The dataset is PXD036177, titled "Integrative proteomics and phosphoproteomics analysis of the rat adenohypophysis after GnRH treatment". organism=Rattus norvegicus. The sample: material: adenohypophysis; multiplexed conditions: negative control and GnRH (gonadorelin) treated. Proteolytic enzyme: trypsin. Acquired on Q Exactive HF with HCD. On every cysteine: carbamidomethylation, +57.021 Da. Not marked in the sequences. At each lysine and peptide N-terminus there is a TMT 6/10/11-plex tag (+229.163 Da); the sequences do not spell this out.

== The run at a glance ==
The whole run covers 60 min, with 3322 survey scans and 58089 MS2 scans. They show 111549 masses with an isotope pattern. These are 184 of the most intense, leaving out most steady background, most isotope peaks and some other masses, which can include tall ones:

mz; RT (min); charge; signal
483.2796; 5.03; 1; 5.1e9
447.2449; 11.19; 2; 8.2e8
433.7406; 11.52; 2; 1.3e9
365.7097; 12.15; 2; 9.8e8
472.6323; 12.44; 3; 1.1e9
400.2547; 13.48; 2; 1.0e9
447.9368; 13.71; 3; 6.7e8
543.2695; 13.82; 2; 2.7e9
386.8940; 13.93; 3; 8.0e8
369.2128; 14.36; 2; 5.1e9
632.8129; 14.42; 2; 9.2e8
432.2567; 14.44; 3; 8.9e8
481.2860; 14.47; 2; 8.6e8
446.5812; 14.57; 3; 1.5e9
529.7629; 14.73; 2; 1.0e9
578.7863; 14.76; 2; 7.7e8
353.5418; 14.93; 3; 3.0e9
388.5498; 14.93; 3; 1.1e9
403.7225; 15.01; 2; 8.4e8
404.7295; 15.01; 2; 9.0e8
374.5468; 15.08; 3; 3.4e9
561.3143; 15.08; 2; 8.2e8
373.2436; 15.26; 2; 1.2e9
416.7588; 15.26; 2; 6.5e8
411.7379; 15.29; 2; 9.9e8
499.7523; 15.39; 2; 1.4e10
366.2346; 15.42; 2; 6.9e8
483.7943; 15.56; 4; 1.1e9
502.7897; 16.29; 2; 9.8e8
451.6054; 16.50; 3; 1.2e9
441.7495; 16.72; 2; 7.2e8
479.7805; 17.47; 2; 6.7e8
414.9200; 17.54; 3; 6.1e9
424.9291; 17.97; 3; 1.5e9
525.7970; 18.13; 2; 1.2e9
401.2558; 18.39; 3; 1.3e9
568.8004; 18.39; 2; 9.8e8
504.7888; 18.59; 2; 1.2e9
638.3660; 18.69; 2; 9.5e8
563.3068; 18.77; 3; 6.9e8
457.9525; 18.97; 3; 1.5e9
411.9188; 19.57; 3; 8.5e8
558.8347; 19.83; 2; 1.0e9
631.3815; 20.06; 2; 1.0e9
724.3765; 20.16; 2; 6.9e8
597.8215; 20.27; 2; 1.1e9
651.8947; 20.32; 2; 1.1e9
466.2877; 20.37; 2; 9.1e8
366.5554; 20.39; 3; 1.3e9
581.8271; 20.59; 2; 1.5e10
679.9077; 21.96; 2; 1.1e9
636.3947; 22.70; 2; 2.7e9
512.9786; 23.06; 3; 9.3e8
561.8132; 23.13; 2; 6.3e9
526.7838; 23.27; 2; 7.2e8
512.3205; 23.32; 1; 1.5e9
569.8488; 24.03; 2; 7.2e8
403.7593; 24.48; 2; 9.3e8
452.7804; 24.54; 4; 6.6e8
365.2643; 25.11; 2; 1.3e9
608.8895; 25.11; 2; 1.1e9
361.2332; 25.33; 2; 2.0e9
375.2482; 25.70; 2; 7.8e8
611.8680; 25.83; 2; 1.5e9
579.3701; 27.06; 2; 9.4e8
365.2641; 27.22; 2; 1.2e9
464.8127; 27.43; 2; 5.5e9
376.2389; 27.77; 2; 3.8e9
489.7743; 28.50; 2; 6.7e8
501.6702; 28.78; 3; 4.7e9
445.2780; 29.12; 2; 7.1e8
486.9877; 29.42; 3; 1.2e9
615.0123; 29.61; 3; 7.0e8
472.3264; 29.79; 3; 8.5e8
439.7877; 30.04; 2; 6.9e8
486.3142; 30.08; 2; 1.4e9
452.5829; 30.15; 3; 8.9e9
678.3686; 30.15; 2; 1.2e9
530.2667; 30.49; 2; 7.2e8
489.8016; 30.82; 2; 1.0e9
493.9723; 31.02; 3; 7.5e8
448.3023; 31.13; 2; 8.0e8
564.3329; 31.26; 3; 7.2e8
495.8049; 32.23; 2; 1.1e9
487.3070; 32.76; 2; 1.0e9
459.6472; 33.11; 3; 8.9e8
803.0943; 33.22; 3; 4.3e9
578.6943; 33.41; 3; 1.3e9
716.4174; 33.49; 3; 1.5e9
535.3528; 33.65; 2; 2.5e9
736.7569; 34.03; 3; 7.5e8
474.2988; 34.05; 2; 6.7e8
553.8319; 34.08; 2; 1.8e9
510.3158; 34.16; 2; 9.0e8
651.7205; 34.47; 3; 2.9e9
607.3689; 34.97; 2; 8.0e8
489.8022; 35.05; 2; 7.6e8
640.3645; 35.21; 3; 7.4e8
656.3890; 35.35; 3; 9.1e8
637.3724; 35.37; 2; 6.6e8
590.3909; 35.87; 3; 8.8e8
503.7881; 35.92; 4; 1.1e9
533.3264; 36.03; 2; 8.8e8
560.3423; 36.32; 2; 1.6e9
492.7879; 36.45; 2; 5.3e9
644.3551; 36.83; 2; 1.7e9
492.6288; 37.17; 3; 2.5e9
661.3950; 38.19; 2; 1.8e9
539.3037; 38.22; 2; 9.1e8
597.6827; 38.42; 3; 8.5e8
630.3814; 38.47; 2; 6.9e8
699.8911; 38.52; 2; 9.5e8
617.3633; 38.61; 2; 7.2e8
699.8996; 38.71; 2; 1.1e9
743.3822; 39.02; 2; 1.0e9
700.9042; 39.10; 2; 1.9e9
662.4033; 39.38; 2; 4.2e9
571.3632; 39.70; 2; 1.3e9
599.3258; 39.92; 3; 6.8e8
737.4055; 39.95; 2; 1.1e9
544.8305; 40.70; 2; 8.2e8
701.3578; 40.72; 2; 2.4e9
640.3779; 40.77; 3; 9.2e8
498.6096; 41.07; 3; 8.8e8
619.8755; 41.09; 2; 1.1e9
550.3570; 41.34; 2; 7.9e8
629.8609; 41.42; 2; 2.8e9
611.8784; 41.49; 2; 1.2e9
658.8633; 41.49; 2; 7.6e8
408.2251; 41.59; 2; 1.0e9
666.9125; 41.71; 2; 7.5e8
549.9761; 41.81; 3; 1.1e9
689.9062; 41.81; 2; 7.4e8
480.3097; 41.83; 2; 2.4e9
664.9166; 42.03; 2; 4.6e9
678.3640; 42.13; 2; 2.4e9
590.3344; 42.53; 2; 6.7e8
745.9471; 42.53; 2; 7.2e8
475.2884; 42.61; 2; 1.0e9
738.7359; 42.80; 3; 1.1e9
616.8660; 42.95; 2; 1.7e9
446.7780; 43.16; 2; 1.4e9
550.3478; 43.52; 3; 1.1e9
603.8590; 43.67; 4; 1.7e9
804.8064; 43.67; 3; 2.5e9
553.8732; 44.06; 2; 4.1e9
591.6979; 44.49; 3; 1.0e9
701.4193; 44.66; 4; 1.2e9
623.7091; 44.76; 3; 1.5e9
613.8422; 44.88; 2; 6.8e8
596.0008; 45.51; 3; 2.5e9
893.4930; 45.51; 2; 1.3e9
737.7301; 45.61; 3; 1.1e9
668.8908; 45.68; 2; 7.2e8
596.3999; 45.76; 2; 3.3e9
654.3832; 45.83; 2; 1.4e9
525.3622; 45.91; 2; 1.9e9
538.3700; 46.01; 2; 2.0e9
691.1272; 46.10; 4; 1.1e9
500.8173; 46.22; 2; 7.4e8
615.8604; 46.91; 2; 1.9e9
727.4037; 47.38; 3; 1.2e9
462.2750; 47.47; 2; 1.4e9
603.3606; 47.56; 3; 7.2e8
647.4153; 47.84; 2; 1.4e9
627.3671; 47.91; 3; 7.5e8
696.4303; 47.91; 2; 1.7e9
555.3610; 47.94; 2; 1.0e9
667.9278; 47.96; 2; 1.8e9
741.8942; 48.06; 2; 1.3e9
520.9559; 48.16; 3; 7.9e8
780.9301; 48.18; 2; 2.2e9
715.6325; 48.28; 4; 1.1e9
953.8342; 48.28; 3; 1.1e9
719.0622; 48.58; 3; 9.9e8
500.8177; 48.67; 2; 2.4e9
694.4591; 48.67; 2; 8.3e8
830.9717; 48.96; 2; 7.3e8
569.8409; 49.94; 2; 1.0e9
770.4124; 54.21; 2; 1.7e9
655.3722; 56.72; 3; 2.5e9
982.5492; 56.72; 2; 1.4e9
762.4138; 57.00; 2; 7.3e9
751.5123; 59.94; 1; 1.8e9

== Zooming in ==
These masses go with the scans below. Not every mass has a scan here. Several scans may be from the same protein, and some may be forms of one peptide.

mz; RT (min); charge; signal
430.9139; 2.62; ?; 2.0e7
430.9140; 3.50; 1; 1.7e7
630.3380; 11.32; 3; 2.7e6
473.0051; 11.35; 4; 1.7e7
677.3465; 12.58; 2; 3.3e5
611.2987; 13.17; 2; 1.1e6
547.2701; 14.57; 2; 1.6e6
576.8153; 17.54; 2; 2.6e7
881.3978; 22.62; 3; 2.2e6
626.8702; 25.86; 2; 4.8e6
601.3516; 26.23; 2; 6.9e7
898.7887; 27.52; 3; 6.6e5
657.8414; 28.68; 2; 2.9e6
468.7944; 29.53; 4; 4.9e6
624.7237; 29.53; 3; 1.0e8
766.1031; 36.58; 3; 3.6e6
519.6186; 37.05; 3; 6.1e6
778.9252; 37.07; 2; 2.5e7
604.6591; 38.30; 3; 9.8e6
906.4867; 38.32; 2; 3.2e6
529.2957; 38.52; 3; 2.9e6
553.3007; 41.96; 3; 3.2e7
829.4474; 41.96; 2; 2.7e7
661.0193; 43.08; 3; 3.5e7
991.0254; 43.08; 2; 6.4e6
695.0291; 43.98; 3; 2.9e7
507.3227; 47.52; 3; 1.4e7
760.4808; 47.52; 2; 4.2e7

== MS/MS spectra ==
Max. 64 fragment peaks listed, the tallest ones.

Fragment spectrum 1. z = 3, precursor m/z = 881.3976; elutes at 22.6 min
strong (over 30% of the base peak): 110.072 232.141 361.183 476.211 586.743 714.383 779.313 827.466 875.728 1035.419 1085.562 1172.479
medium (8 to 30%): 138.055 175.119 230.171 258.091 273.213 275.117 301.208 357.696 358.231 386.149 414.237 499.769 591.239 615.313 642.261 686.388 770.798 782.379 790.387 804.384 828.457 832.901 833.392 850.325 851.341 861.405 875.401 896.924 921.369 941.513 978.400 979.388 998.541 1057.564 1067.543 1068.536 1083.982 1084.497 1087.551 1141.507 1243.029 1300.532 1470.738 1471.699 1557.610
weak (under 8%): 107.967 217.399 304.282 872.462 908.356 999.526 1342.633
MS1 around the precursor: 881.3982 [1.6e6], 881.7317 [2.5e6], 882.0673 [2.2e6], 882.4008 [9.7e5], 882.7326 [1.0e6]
Call: AGPCVINGSPCQHGGACVDDEGR, probability 99%
Protein: Protein delta homolog 1 (Dlk1, O70534)
Assigned peaks: 110.072 [H immonium] | 175.119 [y1] | 230.171 [whole tag] | 232.141 [y2] | 258.091 [internal-PC] | 273.213 [a1] | 301.208 [b1] | 358.231 [b2] | 361.183 [y3] | 386.149 [internal-PCQ] | 476.211 [y4] | 586.743 [y11^2] | 591.239 [y5] | 615.313 [b4] | 642.261 [y12-NH3^2] | 686.388 [a5] | 714.383 [b5] | 770.798 [y14-NH3^2] | 779.313 [y14^2] | 804.384 [b13^2] | 827.466 [b6] | 832.901 [b14^2] | 850.325 [y7] | 851.341 [y16^2] | 861.405 [b15^2] | 875.401 [parent-H2O^3] | 875.728 [parent-NH3^3] | 896.924 [b16^2] | 908.356 [y17^2] | 921.369 [y8] | 941.513 [b7] | 978.400 [y9] | 998.541 [b8] | 1035.419 [y10] | 1057.564 [a9] | 1067.543 [b9-H2O] | 1068.536 [b9-NH3] | 1083.982 [b19^2] | 1085.562 [b9] | 1141.507 [b20^2] | 1172.479 [y11] | 1300.532 [y12] | 1342.633 [b11] | 1557.610 [y14]

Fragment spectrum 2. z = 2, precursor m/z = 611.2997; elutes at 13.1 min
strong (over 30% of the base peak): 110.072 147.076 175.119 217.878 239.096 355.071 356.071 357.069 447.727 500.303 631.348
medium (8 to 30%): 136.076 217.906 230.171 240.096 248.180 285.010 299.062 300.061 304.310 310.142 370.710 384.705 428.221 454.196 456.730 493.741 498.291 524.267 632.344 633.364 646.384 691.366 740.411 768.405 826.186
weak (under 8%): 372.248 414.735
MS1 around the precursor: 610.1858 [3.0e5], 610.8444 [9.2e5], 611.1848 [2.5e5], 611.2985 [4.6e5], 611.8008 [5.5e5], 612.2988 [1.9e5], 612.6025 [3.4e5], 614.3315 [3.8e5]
Call: AAQMHSGYQ, probability 99%
Protein: RNA-binding protein 14 (Rbm14, M0R9Q1)
Assigned peaks: 110.072 [H immonium] | 136.076 [Y immonium] | 147.076 [y1] | 230.171 [whole tag] | 310.142 [y2] | 372.248 [b2] | 384.705 [b5^2] | 428.221 [b6^2] | 447.727 [b7-H2O^2] | 454.196 [y4] | 456.730 [b7^2] | 500.303 [b3] | 631.348 [b4] | 740.411 [a5] | 768.405 [b5]

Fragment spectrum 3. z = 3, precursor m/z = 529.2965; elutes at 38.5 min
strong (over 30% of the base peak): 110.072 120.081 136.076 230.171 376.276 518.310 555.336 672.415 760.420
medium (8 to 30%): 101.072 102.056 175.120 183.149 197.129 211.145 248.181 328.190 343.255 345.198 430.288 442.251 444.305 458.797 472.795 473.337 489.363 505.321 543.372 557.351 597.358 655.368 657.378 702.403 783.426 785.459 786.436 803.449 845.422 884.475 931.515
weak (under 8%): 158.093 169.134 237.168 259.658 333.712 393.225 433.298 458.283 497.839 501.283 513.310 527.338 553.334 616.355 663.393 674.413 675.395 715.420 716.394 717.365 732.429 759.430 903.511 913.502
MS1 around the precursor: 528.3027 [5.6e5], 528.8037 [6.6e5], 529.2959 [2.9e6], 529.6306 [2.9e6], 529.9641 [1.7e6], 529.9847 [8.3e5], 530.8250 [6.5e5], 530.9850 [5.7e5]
Call: DPLFTQHPVFR, probability 99%
Protein: Peroxisomal ATPase PEX1 (Pex1, D3ZZB2)
Assigned peaks: 101.072 [Q immonium] | 110.072 [H immonium] | 120.081 [F immonium] | 158.093 [y1-NH3] | 169.134 [internal-PV-CO] | 175.120 [y1] | 183.149 [internal-PL-CO] | 197.129 [internal-PV] | 211.145 [internal-PL] | 230.171 [whole tag] | 259.658 [y4^2] | 328.190 [y5^2] | 345.198 [b1] | 442.251 [b2] | 501.283 [y4-NH3] | 518.310 [y4] | 527.338 [a3] | 555.336 [b3] | 655.368 [y5] | 674.413 [a4] | 702.403 [b4] | 783.426 [y6] | 803.449 [b5] | 884.475 [y7] | 903.511 [a6] | 913.502 [b6-H2O] | 931.515 [b6]

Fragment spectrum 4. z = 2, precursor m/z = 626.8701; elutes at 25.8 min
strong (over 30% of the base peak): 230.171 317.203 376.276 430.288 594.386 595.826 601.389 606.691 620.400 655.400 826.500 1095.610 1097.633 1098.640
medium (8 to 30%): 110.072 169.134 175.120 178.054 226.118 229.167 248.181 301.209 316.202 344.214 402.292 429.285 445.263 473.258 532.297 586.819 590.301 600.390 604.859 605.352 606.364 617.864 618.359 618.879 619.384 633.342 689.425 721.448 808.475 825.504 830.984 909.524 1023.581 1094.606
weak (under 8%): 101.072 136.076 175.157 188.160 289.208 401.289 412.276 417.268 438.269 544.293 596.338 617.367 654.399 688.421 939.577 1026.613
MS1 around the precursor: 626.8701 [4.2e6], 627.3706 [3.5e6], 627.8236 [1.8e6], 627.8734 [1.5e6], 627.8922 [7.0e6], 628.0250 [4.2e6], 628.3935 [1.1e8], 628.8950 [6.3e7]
Call: NTSTPFK, probability 98%
Protein: Protein C1orf43 homolog (Q5XII8)
Assigned peaks: 230.171 [whole tag] | 344.214 [b1] | 376.276 [y1] | 417.268 [a2] | 445.263 [b2] | 532.297 [b3] | 605.352 [a4] | 617.864 [parent-H2O^2] | 618.359 [parent-NH3^2] | 620.400 [y3] | 633.342 [b4] | 721.448 [y4] | 808.475 [y5] | 909.524 [y6]

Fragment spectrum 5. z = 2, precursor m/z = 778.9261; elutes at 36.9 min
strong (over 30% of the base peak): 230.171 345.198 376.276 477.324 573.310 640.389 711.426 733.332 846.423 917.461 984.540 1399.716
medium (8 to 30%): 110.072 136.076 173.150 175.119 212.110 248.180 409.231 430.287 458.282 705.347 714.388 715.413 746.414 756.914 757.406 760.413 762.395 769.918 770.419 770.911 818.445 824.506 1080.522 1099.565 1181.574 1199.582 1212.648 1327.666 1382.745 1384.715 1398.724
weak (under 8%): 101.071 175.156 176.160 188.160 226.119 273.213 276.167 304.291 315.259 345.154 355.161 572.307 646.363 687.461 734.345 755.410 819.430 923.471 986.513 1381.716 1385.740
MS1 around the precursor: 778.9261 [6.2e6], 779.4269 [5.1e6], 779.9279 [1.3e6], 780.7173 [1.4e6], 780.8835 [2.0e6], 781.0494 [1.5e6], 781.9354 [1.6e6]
Call: DIDCIAYTK, probability 99%
Protein: tRNA N6-adenosine threonylcarbamoyltransferase (Osgep, Q9WVS2)
Assigned peaks: 136.076 [Y immonium] | 230.171 [whole tag] | 345.198 [b1] | 376.276 [y1] | 430.287 [a2] | 458.282 [b2] | 477.324 [y2] | 573.310 [b3] | 640.389 [y3] | 705.347 [a4] | 711.426 [y4] | 733.332 [b4] | 769.918 [parent-H2O^2] | 770.419 [parent-NH3^2] | 824.506 [y5] | 846.423 [b5] | 917.461 [b6] | 984.540 [y6] | 1080.522 [b7] | 1099.565 [y7] | 1181.574 [b8] | 1212.648 [y8]

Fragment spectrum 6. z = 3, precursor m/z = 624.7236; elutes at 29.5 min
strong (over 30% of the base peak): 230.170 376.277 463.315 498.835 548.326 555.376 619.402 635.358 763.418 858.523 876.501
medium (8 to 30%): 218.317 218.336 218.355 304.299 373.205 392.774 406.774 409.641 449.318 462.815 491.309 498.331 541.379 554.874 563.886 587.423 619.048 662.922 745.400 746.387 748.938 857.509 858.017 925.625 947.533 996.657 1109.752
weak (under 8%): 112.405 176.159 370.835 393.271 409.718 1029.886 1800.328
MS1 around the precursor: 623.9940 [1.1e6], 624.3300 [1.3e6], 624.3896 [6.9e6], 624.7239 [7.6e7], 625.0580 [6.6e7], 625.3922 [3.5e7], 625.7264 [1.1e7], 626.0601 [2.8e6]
Call: KGPALAIQSGDK, probability 99%
Protein: RNA-binding protein 14 (Rbm14, M0R9Q1)
Assigned peaks: 230.170 [whole tag] | 373.205 [y5-H2O^2] | 376.277 [y1] | 406.774 [b4^2] | 463.315 [b5^2] | 491.309 [y2] | 498.835 [b6^2] | 548.326 [y3] | 555.376 [b7^2] | 587.423 [b1] | 619.048 [parent-NH3^3] | 619.402 [b8^2] | 635.358 [y4] | 662.922 [b9^2] | 745.400 [y5-H2O] | 746.387 [y5-NH3] | 748.938 [b11^2] | 763.418 [y5] | 876.501 [y6] | 925.625 [b5] | 947.533 [y7] | 996.657 [b6] | 1109.752 [b7]

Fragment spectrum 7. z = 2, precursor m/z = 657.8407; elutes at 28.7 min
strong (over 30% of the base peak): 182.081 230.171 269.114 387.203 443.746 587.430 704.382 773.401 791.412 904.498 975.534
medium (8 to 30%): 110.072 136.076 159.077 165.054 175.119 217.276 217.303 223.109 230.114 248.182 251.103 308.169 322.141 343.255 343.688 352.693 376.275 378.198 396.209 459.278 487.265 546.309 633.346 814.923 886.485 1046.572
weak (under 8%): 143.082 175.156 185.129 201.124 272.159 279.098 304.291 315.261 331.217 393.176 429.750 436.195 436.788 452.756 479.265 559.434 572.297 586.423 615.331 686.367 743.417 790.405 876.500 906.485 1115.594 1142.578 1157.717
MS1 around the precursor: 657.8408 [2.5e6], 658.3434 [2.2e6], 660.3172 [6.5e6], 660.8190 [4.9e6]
Call: TQSSASLAASY, probability 99%
Protein: RNA-binding protein 14 (Rbm14, M0R9Q1)
Assigned peaks: 136.076 [Y immonium] | 143.082 [internal-AA] | 159.077 [internal-SA] | 182.081 [y1] | 185.129 [internal-LA] | 201.124 [internal-SL] | 230.114 [internal-AAS] | 230.171 [whole tag] | 251.103 [y2-H2O] | 269.114 [y2] | 272.159 [internal-ASL] | 322.141 [y3-H2O] | 331.217 [b1] | 393.176 [y4-H2O] | 459.278 [b2] | 546.309 [b3] | 615.331 [b4-H2O] | 633.346 [b4] | 686.367 [b5-H2O] | 704.382 [b5] | 773.401 [b6-H2O] | 791.412 [b6] | 876.500 [a7] | 886.485 [b7-H2O] | 904.498 [b7] | 975.534 [b8] | 1046.572 [b9] | 1115.594 [b10-H2O]

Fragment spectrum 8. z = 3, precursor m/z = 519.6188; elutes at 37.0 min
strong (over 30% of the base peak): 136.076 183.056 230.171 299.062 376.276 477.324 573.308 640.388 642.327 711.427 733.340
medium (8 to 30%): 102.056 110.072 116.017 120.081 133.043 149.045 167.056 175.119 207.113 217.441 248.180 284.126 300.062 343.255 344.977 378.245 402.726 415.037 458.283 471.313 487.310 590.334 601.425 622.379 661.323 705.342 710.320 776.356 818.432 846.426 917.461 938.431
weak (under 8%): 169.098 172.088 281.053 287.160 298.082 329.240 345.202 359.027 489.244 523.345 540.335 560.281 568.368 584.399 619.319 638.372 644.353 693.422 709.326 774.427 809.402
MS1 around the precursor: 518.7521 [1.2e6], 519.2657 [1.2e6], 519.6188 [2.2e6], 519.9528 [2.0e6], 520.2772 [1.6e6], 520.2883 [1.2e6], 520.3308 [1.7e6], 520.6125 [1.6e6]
The same neutral mass as scan 5, at another charge and at about the same time. The peaks in common include scan 5's b3, b4, b5, b6, y1, y2, y3 and y4.
Call: DIDCIAYTK, probability 99%
Protein: tRNA N6-adenosine threonylcarbamoyltransferase (Osgep, Q9WVS2)
Assigned peaks: 133.043 [C(cam) immonium] | 136.076 [Y immonium] | 230.171 [whole tag] | 345.202 [b1] | 376.276 [y1] | 458.283 [b2] | 477.324 [y2] | 573.308 [b3] | 622.379 [y3-H2O] | 640.388 [y3] | 705.342 [a4] | 711.427 [y4] | 733.340 [b4] | 818.432 [a5] | 846.426 [b5] | 917.461 [b6]

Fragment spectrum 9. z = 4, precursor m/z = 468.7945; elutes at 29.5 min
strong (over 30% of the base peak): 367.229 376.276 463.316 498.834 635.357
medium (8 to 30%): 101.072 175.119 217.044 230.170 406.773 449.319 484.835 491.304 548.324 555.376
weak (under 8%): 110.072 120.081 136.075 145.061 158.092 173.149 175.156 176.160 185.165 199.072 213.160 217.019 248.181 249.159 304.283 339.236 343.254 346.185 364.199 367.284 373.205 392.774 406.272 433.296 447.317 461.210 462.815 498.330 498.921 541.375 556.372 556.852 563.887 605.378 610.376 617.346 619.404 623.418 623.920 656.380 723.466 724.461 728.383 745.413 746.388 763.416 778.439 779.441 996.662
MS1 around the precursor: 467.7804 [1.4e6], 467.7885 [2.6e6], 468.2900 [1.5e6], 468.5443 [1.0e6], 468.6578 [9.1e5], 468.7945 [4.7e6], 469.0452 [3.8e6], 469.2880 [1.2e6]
The same neutral mass as scan 6, in a different charge state and at about the same time. Recurring here: that scan's b6^2, b7^2, b8^2, y1, y2, y3, y4 and y5.
Call: KGPALAIQSGDK, probability 99%
Protein: RNA-binding protein 14 (Rbm14, M0R9Q1)
Assigned peaks: 101.072 [Q immonium] | 145.061 [internal-SG] | 230.170 [whole tag] | 373.205 [y5-H2O^2] | 376.276 [y1] | 406.773 [b4^2] | 463.316 [b5^2] | 491.304 [y2] | 498.834 [b6^2] | 548.324 [y3] | 555.376 [b7^2] | 617.346 [y4-H2O] | 619.404 [b8^2] | 635.357 [y4] | 746.388 [y5-NH3] | 763.416 [y5] | 996.662 [b6]

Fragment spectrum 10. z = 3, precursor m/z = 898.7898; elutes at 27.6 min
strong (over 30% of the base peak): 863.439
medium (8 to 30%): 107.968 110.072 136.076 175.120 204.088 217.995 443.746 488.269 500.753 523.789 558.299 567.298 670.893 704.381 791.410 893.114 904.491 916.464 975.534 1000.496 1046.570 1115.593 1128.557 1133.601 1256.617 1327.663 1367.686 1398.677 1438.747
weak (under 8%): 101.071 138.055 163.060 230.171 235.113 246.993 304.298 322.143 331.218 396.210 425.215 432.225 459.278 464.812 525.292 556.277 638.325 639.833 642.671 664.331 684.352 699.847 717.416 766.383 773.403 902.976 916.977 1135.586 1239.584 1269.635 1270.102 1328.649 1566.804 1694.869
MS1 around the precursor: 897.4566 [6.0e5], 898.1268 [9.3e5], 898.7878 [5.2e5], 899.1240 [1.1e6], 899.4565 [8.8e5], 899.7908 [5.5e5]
Compared with scan 7, this peptide measures about 1379.68 Da heavier. The peaks in common include that scan's b1, b2, b5, b6, b7, b8 and b9.
Call: TQSSASLAASYAAQQHPQAAASYR, probability 99%
Protein: RNA-binding protein 14 (Rbm14, M0R9Q1)
Assigned peaks: 101.071 [Q immonium] | 110.072 [H immonium] | 136.076 [Y immonium] | 175.120 [y1] | 230.171 [whole tag] | 322.143 [internal-ASY] | 331.218 [b1] | 425.215 [y3] | 432.225 [y8^2] | 459.278 [b2] | 500.753 [y9^2] | 556.277 [y10-NH3^2] | 567.298 [y5] | 638.325 [y6] | 664.331 [y12^2] | 699.847 [y13^2] | 704.381 [b5] | 766.383 [y7] | 773.403 [b6-H2O] | 791.410 [b6] | 863.439 [y8] | 893.114 [parent-NH3^3] | 904.491 [b7] | 916.464 [b16^2] | 975.534 [b8] | 1000.496 [y9] | 1046.570 [b9] | 1115.593 [b10-H2O] | 1128.557 [y10] | 1133.601 [b10] | 1135.586 [b21^2] | 1239.584 [y11-NH3] | 1256.617 [y11] | 1327.663 [y12] | 1367.686 [b12] | 1398.677 [y13] | 1438.747 [b13] | 1566.804 [b14] | 1694.869 [b15]

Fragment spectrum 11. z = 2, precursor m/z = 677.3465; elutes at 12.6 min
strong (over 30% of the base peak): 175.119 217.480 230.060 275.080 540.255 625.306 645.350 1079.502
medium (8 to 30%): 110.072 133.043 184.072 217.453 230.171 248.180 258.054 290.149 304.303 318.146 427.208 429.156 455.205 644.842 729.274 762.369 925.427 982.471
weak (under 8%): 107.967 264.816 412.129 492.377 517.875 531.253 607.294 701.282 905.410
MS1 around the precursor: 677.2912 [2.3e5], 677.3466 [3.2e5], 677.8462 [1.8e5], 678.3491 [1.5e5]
Call: not identified

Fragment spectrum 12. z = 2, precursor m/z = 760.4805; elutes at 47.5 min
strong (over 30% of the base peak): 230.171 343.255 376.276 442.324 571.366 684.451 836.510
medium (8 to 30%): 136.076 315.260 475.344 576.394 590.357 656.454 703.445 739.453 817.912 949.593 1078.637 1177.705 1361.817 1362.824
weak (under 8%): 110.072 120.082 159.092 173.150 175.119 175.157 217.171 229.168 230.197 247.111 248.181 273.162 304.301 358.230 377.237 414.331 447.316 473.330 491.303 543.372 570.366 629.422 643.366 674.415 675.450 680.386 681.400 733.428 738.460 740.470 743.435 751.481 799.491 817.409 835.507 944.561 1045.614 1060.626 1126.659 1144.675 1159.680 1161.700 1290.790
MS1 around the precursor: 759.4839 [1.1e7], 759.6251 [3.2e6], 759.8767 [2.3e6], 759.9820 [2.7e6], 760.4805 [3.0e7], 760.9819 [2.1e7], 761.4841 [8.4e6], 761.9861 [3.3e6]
Call: LVELPYTVK, probability 99%
Protein: tRNA N6-adenosine threonylcarbamoyltransferase (Osgep, Q9WVS2)
Assigned peaks: 136.076 [Y immonium] | 230.171 [whole tag] | 315.260 [a1] | 343.255 [b1] | 376.276 [y1] | 414.331 [a2] | 442.324 [b2] | 475.344 [y2] | 543.372 [a3] | 571.366 [b3] | 576.394 [y3] | 656.454 [a4] | 684.451 [b4] | 739.453 [y4] | 751.481 [parent-H2O^2] | 836.510 [y5] | 944.561 [b6] | 949.593 [y6] | 1045.614 [b7] | 1060.626 [y7-H2O] | 1078.637 [y7] | 1144.675 [b8] | 1177.705 [y8]

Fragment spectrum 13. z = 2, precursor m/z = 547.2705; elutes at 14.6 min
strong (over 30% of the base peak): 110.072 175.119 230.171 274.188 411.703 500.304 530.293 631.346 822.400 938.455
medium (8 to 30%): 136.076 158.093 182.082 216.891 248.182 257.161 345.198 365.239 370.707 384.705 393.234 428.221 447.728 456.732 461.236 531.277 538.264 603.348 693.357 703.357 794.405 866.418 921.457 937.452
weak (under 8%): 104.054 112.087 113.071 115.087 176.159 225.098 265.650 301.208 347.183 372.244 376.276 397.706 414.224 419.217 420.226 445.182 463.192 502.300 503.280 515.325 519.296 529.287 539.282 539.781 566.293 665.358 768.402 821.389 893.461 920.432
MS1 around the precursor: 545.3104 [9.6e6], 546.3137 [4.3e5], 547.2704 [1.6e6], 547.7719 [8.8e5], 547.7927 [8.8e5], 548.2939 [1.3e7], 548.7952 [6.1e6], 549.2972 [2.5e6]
Compared with scan 2, this peptide measures about 128.06 Da lighter. The peaks in common include that scan's b2, b3, b4, b5, b5^2, b6^2 and b7^2. Moved by the same mass: that scan's y2 to 182.082 (y1 here).
Call: AAQMHSGY, probability 98%
Protein: RNA-binding protein 14 (Rbm14, M0R9Q1)
Assigned peaks: 104.054 [M immonium] | 110.072 [H immonium] | 136.076 [Y immonium] | 182.082 [y1] | 230.171 [whole tag] | 301.208 [b1] | 372.244 [b2] | 384.705 [b5^2] | 419.217 [b6-H2O^2] | 428.221 [b6^2] | 445.182 [y4-H2O] | 447.728 [b7-H2O^2] | 456.732 [b7^2] | 463.192 [y4] | 500.304 [b3] | 538.264 [parent-H2O^2] | 603.348 [a4] | 631.346 [b4] | 768.402 [b5]

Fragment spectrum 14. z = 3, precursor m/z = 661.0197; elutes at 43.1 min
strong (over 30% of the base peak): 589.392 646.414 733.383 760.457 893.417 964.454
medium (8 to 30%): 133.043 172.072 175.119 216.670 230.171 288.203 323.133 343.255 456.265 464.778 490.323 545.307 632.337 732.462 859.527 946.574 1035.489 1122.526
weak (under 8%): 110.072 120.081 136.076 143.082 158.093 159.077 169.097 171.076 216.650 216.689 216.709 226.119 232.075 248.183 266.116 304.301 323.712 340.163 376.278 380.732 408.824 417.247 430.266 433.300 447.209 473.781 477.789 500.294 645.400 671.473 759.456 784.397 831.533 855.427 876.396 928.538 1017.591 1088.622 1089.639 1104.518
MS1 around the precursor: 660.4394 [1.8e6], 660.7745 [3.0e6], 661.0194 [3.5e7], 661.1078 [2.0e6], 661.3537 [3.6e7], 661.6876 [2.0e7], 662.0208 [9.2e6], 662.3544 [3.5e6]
Call: IFVGNVSAACTSQELR, probability 99%
Protein: RNA-binding protein 14 (Rbm14, M0R9Q1)
Assigned peaks: 120.081 [F immonium] | 133.043 [C(cam) immonium] | 143.082 [internal-AA] | 158.093 [y1-NH3] | 159.077 [internal-SA] | 172.072 [internal-GN] | 175.119 [y1] | 230.171 [whole tag] | 232.075 [internal-AC] | 288.203 [y2] | 343.255 [b1] | 417.247 [y3] | 447.209 [y7^2] | 490.323 [b2] | 545.307 [y4] | 589.392 [b3] | 632.337 [y5] | 646.414 [b4] | 732.462 [a5] | 733.383 [y6] | 760.457 [b5] | 831.533 [a6] | 859.527 [b6] | 876.396 [y7-NH3] | 893.417 [y7] | 928.538 [b7-H2O] | 964.454 [y8] | 1017.591 [b8] | 1035.489 [y9] | 1088.622 [b9] | 1104.518 [y10-H2O] | 1122.526 [y10]

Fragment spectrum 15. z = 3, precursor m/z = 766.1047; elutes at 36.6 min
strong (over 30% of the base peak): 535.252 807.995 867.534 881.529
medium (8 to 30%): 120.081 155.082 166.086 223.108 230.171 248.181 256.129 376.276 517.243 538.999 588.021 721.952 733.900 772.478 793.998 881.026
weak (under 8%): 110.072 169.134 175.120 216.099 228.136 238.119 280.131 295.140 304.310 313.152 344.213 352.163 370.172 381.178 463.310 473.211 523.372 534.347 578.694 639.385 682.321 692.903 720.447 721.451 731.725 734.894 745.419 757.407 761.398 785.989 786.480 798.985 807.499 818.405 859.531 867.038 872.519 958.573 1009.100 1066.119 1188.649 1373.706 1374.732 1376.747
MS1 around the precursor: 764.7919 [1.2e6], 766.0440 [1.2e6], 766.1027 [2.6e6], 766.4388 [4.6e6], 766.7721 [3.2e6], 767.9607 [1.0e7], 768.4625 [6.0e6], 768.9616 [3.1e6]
Call: TKKPGAGDTAFPGTGGF, probability 99%
Protein: RNA-binding protein 14 (Rbm14, M0R9Q1)
Assigned peaks: 120.081 [F immonium] | 155.082 [internal-PG] | 166.086 [y1] | 216.099 [internal-GTG] | 223.108 [y2] | 230.171 [whole tag] | 238.119 [internal-PGT-H2O] | 256.129 [internal-PGT] | 280.131 [y3] | 313.152 [internal-PGTG] | 370.172 [internal-PGTGG] | 381.178 [y4] | 517.243 [y6-H2O] | 523.372 [b3^2] | 535.252 [y6] | 682.321 [y7] | 721.952 [b8^2] | 772.478 [b9^2] | 798.985 [b10-H2O^2] | 807.995 [b10^2] | 872.519 [b11-H2O^2] | 881.529 [b11^2] | 958.573 [b13^2] | 1009.100 [b14^2] | 1066.119 [b16^2]

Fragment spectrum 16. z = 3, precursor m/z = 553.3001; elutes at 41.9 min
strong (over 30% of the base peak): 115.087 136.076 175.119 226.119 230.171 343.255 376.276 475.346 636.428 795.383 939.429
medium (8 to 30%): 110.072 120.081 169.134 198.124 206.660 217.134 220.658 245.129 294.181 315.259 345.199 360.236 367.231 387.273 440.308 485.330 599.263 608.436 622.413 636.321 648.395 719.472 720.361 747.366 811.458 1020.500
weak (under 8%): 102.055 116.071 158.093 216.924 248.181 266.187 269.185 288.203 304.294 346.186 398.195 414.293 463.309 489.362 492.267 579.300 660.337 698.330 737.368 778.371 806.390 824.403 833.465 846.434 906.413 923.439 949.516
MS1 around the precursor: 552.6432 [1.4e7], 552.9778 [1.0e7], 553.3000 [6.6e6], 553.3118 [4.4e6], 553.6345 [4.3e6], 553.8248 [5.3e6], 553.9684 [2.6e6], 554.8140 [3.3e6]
Call: DFSGTSDPFVK, probability 99%
Protein: Synaptotagmin-7 (Syt7, Q62747)
Assigned peaks: 120.081 [F immonium] | 230.171 [whole tag] | 345.199 [b1] | 360.236 [y4^2] | 376.276 [y1] | 475.346 [y2] | 492.267 [b2] | 579.300 [b3] | 622.413 [y3] | 636.321 [b4] | 719.472 [y4] | 737.368 [b5] | 806.390 [b6-H2O] | 824.403 [b6] | 939.429 [b7]

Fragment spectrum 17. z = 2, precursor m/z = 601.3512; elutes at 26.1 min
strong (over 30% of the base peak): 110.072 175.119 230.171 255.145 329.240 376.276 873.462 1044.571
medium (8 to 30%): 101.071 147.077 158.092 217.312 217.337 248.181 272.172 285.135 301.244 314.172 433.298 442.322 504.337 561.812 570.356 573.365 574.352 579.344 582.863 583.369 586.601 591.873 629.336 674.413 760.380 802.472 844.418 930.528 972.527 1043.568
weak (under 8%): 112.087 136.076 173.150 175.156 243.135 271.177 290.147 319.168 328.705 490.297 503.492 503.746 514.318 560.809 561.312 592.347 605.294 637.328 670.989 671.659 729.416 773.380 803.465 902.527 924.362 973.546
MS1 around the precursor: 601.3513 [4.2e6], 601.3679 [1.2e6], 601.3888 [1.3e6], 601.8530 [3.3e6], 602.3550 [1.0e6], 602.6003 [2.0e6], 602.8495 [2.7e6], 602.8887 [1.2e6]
Call: VLMTQQPR, probability 99%
Protein: Nucleolar protein 10 (Nop10l2, A0ABK0LX65)
Assigned peaks: 101.071 [Q immonium] | 112.087 [R-NH3 immonium] | 158.092 [y1-NH3] | 175.119 [y1] | 230.171 [whole tag] | 255.145 [y2-NH3] | 272.172 [y2] | 301.244 [a1] | 329.240 [b1] | 442.322 [b2] | 573.365 [b3] | 592.347 [parent-H2O^2] | 629.336 [y5] | 674.413 [b4] | 760.380 [y6] | 802.472 [b5] | 873.462 [y7] | 930.528 [b6]

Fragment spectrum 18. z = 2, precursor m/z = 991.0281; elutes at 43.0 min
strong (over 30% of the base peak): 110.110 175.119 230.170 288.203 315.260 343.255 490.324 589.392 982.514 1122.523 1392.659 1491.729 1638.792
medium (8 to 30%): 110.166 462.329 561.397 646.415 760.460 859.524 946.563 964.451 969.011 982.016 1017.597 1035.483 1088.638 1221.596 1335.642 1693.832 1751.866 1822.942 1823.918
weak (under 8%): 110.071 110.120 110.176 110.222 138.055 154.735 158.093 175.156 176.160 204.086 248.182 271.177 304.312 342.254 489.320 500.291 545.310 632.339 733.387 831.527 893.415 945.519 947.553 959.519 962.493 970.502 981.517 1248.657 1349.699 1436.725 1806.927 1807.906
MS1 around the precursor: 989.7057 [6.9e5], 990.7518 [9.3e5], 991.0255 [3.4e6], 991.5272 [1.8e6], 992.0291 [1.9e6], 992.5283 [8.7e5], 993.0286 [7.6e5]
The same neutral mass as scan 14, in a different charge state and at about the same time. Shared peaks include scan 14's y2, y4, y5, y6, y7, y8, y9 and y10.
Call: IFVGNVSAACTSQELR, probability 99%
Protein: RNA-binding protein 14 (Rbm14, M0R9Q1)
Assigned peaks: 158.093 [y1-NH3] | 175.119 [y1] | 230.170 [whole tag] | 271.177 [y2-NH3] | 288.203 [y2] | 315.260 [a1] | 343.255 [b1] | 462.329 [a2] | 490.324 [b2] | 545.310 [y4] | 561.397 [a3] | 589.392 [b3] | 632.339 [y5] | 646.415 [b4] | 733.387 [y6] | 760.460 [b5] | 831.527 [a6] | 859.524 [b6] | 893.415 [y7] | 946.563 [b7] | 964.451 [y8] | 982.016 [parent-H2O^2] | 982.514 [parent-NH3^2] | 1017.597 [b8] | 1035.483 [y9] | 1088.638 [b9] | 1122.523 [y10] | 1221.596 [y11] | 1248.657 [b10] | 1335.642 [y12] | 1349.699 [b11] | 1392.659 [y13] | 1436.725 [b12] | 1491.729 [y14] | 1638.792 [y15] | 1693.832 [b14] | 1806.927 [b15]

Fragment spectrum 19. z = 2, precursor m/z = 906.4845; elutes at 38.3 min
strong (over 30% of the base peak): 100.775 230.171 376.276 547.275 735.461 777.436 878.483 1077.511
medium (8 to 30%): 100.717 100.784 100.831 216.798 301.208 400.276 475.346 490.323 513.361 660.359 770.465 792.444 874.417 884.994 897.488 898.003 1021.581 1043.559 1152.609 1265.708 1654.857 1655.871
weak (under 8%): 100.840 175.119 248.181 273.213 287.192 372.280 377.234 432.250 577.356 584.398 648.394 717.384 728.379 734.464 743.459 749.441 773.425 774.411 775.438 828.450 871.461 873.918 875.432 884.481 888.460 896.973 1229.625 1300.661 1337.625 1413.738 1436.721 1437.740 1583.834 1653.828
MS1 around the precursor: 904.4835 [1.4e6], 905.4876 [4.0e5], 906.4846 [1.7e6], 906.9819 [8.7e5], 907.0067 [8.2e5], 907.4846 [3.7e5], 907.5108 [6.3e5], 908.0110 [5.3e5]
Call: AMDIGGTSDPYVK, probability 99%
Protein: Synaptotagmin-7 (Syt7, Q62747)
Assigned peaks: 230.171 [whole tag] | 273.213 [a1] | 301.208 [b1] | 376.276 [y1] | 432.250 [b2] | 475.346 [y2] | 547.275 [b3] | 660.359 [b4] | 717.384 [b5] | 735.461 [y4] | 774.411 [b6] | 897.488 [parent-H2O^2] | 1077.511 [b9] | 1152.609 [y9] | 1265.708 [y10] | 1337.625 [b11]

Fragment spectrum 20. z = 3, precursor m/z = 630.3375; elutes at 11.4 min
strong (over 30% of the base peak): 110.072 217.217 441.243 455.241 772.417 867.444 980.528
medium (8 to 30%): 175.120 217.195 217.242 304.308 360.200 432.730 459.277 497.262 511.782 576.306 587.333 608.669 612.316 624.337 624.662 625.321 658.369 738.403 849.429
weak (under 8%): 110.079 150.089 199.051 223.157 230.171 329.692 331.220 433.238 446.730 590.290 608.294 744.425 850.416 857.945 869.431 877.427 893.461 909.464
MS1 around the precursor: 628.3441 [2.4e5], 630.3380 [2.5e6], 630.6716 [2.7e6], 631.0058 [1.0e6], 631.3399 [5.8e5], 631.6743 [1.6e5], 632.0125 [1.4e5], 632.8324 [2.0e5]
Call: TQQANHIELQHGQR, probability 99%
Protein: Beta-mannosidase (Manba, Q4FZV0)
Assigned peaks: 110.072 [H immonium] | 175.120 [y1] | 230.171 [whole tag] | 331.220 [b1] | 360.200 [y3] | 446.730 [b6-NH3^2] | 455.241 [b6^2] | 459.277 [b2] | 497.262 [y4] | 511.782 [b7^2] | 576.306 [b8^2] | 587.333 [b3] | 608.294 [y5-NH3] | 624.337 [parent-H2O^3] | 624.662 [parent-NH3^3] | 625.321 [y5] | 658.369 [b4] | 738.403 [y6] | 744.425 [a5] | 772.417 [b5] | 849.429 [y7-H2O] | 850.416 [y7-NH3] | 857.945 [b13^2] | 867.444 [y7] | 909.464 [b6] | 980.528 [y8]

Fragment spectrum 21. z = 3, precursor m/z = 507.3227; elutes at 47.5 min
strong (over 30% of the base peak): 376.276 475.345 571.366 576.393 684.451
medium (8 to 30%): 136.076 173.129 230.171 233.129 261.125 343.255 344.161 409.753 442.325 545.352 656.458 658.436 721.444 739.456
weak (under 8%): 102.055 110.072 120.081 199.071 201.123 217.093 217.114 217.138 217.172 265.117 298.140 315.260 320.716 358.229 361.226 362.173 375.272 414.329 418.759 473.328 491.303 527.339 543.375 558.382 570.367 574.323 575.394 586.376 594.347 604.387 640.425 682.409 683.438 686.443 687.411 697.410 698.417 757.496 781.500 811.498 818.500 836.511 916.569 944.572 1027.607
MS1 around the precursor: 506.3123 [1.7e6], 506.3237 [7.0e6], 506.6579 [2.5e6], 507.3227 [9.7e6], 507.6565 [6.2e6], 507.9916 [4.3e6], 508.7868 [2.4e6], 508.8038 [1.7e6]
Same neutral mass as scan 12, at another charge and at about the same time. Recurring here: that scan's b3, b4, b6, y1, y2, y3, y4 and y5.
Call: LVELPYTVK, probability 99%
Protein: tRNA N6-adenosine threonylcarbamoyltransferase (Osgep, Q9WVS2)
Assigned peaks: 102.055 [E immonium] | 136.076 [Y immonium] | 173.129 [internal-TV-CO] | 201.123 [internal-TV] | 230.171 [whole tag] | 233.129 [internal-PY-CO] | 261.125 [internal-PY] | 265.117 [internal-YT] | 315.260 [a1] | 343.255 [b1] | 344.161 [internal-PYT-H2O] | 361.226 [y4-H2O^2] | 362.173 [internal-PYT] | 376.276 [y1] | 409.753 [y5-H2O^2] | 414.329 [a2] | 418.759 [y5^2] | 442.325 [b2] | 475.345 [y2] | 543.375 [a3] | 558.382 [y3-H2O] | 571.366 [b3] | 576.393 [y3] | 656.458 [a4] | 684.451 [b4] | 721.444 [y4-H2O] | 739.456 [y4] | 781.500 [b5] | 818.500 [y5-H2O] | 836.511 [y5] | 916.569 [a6] | 944.572 [b6] | 1027.607 [b7-H2O]

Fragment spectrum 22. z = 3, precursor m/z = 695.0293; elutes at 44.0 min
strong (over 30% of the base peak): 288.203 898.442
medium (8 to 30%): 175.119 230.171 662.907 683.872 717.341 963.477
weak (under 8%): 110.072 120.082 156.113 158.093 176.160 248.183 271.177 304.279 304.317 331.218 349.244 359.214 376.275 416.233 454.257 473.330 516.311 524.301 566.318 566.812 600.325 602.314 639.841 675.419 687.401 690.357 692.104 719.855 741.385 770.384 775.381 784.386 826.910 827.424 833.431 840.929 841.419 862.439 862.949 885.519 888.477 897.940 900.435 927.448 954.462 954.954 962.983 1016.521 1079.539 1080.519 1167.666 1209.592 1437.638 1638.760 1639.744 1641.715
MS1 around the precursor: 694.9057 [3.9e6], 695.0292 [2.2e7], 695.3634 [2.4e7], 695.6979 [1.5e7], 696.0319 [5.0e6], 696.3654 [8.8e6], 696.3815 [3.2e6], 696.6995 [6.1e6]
Call: EGWDGKFCEIDIR, probability 99%
Protein: Protein delta homolog 1 (Dlk1, O70534)
Assigned peaks: 120.082 [F immonium] | 158.093 [y1-NH3] | 175.119 [y1] | 230.171 [whole tag] | 271.177 [y2-NH3] | 288.203 [y2] | 331.218 [a1] | 359.214 [b1] | 416.233 [b2] | 516.311 [y4] | 566.318 [b6^2] | 602.314 [b3] | 683.872 [y9^2] | 717.341 [b4] | 741.385 [y10^2] | 775.381 [b9-H2O^2] | 784.386 [b9^2] | 840.929 [b10^2] | 898.442 [b11^2]

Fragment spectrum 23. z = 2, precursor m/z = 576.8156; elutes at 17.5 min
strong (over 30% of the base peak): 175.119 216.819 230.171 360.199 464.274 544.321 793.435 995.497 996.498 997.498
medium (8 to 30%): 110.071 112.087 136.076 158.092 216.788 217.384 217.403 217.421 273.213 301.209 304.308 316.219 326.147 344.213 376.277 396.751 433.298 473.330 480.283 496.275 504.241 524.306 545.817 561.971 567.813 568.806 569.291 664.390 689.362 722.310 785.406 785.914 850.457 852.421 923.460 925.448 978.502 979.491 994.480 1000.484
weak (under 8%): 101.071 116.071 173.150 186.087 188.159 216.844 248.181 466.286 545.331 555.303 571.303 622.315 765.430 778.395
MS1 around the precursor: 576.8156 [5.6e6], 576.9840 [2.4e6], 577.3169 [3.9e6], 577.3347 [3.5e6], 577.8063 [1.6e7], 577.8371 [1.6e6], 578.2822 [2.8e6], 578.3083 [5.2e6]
Call: AYSIENAR, probability 90%
Protein: Cilia- and flagella-associated protein 44 (Cfap44, D3ZXR2)
Assigned peaks: 112.087 [R-NH3 immonium] | 136.076 [Y immonium] | 158.092 [y1-NH3] | 175.119 [y1] | 230.171 [whole tag] | 273.213 [a1] | 301.209 [b1] | 360.199 [y3] | 464.274 [b2] | 567.813 [parent-H2O^2] | 664.390 [b4] | 689.362 [y6] | 793.435 [b5] | 852.421 [y7] | 978.502 [b7]

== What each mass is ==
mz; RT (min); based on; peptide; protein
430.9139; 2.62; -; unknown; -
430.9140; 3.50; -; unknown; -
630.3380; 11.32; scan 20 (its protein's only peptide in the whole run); TQQANHIELQHGQR; Manba (rests on one peptide)
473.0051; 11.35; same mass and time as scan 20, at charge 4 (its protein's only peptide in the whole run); TQQANHIELQHGQR; Manba (rests on one peptide)
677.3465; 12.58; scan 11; unknown; -
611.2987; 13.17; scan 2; AAQMHSGYQ; Rbm14
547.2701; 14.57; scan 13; AAQMHSGY; Rbm14
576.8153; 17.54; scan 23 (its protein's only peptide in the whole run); AYSIENAR; Cfap44 (rests on one peptide)
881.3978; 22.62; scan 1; AGPCVINGSPCQHGGACVDDEGR; Dlk1
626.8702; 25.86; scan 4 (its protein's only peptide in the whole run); NTSTPFK; Protein C1orf43 homolog (Q5XII8) (rests on one peptide)
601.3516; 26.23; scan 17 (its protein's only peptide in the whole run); VLMTQQPR; Nop10l2 (rests on one peptide)
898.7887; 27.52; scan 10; TQSSASLAASYAAQQHPQAAASYR; Rbm14
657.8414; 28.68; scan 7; TQSSASLAASY; Rbm14
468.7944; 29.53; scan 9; KGPALAIQSGDK; Rbm14
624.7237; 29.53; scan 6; KGPALAIQSGDK; Rbm14
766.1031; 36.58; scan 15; TKKPGAGDTAFPGTGGF; Rbm14
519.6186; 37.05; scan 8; DIDCIAYTK; Osgep
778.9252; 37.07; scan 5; DIDCIAYTK; Osgep
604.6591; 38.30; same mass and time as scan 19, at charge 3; AMDIGGTSDPYVK; Syt7
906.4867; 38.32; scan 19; AMDIGGTSDPYVK; Syt7
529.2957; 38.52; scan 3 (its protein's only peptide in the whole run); DPLFTQHPVFR; Pex1 (rests on one peptide)
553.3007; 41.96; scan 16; DFSGTSDPFVK; Syt7
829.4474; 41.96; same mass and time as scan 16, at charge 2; DFSGTSDPFVK; Syt7
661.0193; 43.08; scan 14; IFVGNVSAACTSQELR; Rbm14
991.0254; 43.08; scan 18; IFVGNVSAACTSQELR; Rbm14
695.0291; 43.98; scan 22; EGWDGKFCEIDIR; Dlk1
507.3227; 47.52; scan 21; LVELPYTVK; Osgep
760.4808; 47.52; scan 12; LVELPYTVK; Osgep

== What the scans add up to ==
- Scans 1 and 22: 2 peptides of Protein delta homolog 1 (Dlk1, O70534). These scans cover residues 78-90 and 128-150 of its 383 residues.
- Scans 2, 6, 7, 9, 10, 13, 14, 15 and 18: 7 peptides of RNA-binding protein 14 (Rbm14, M0R9Q1). These scans cover residues 81-96, 153-181, 518-541 and 658-666 of its 669 residues.
- Scans 5, 8, 12 and 21: 2 peptides of tRNA N6-adenosine threonylcarbamoyltransferase (Osgep, Q9WVS2). These scans cover residues 70-78 and 190-198 of its 335 residues.
- Scans 16 and 19: 2 peptides of Synaptotagmin-7 (Syt7, Q62747). These scans cover residues 166-176 and 295-307 of its 403 residues.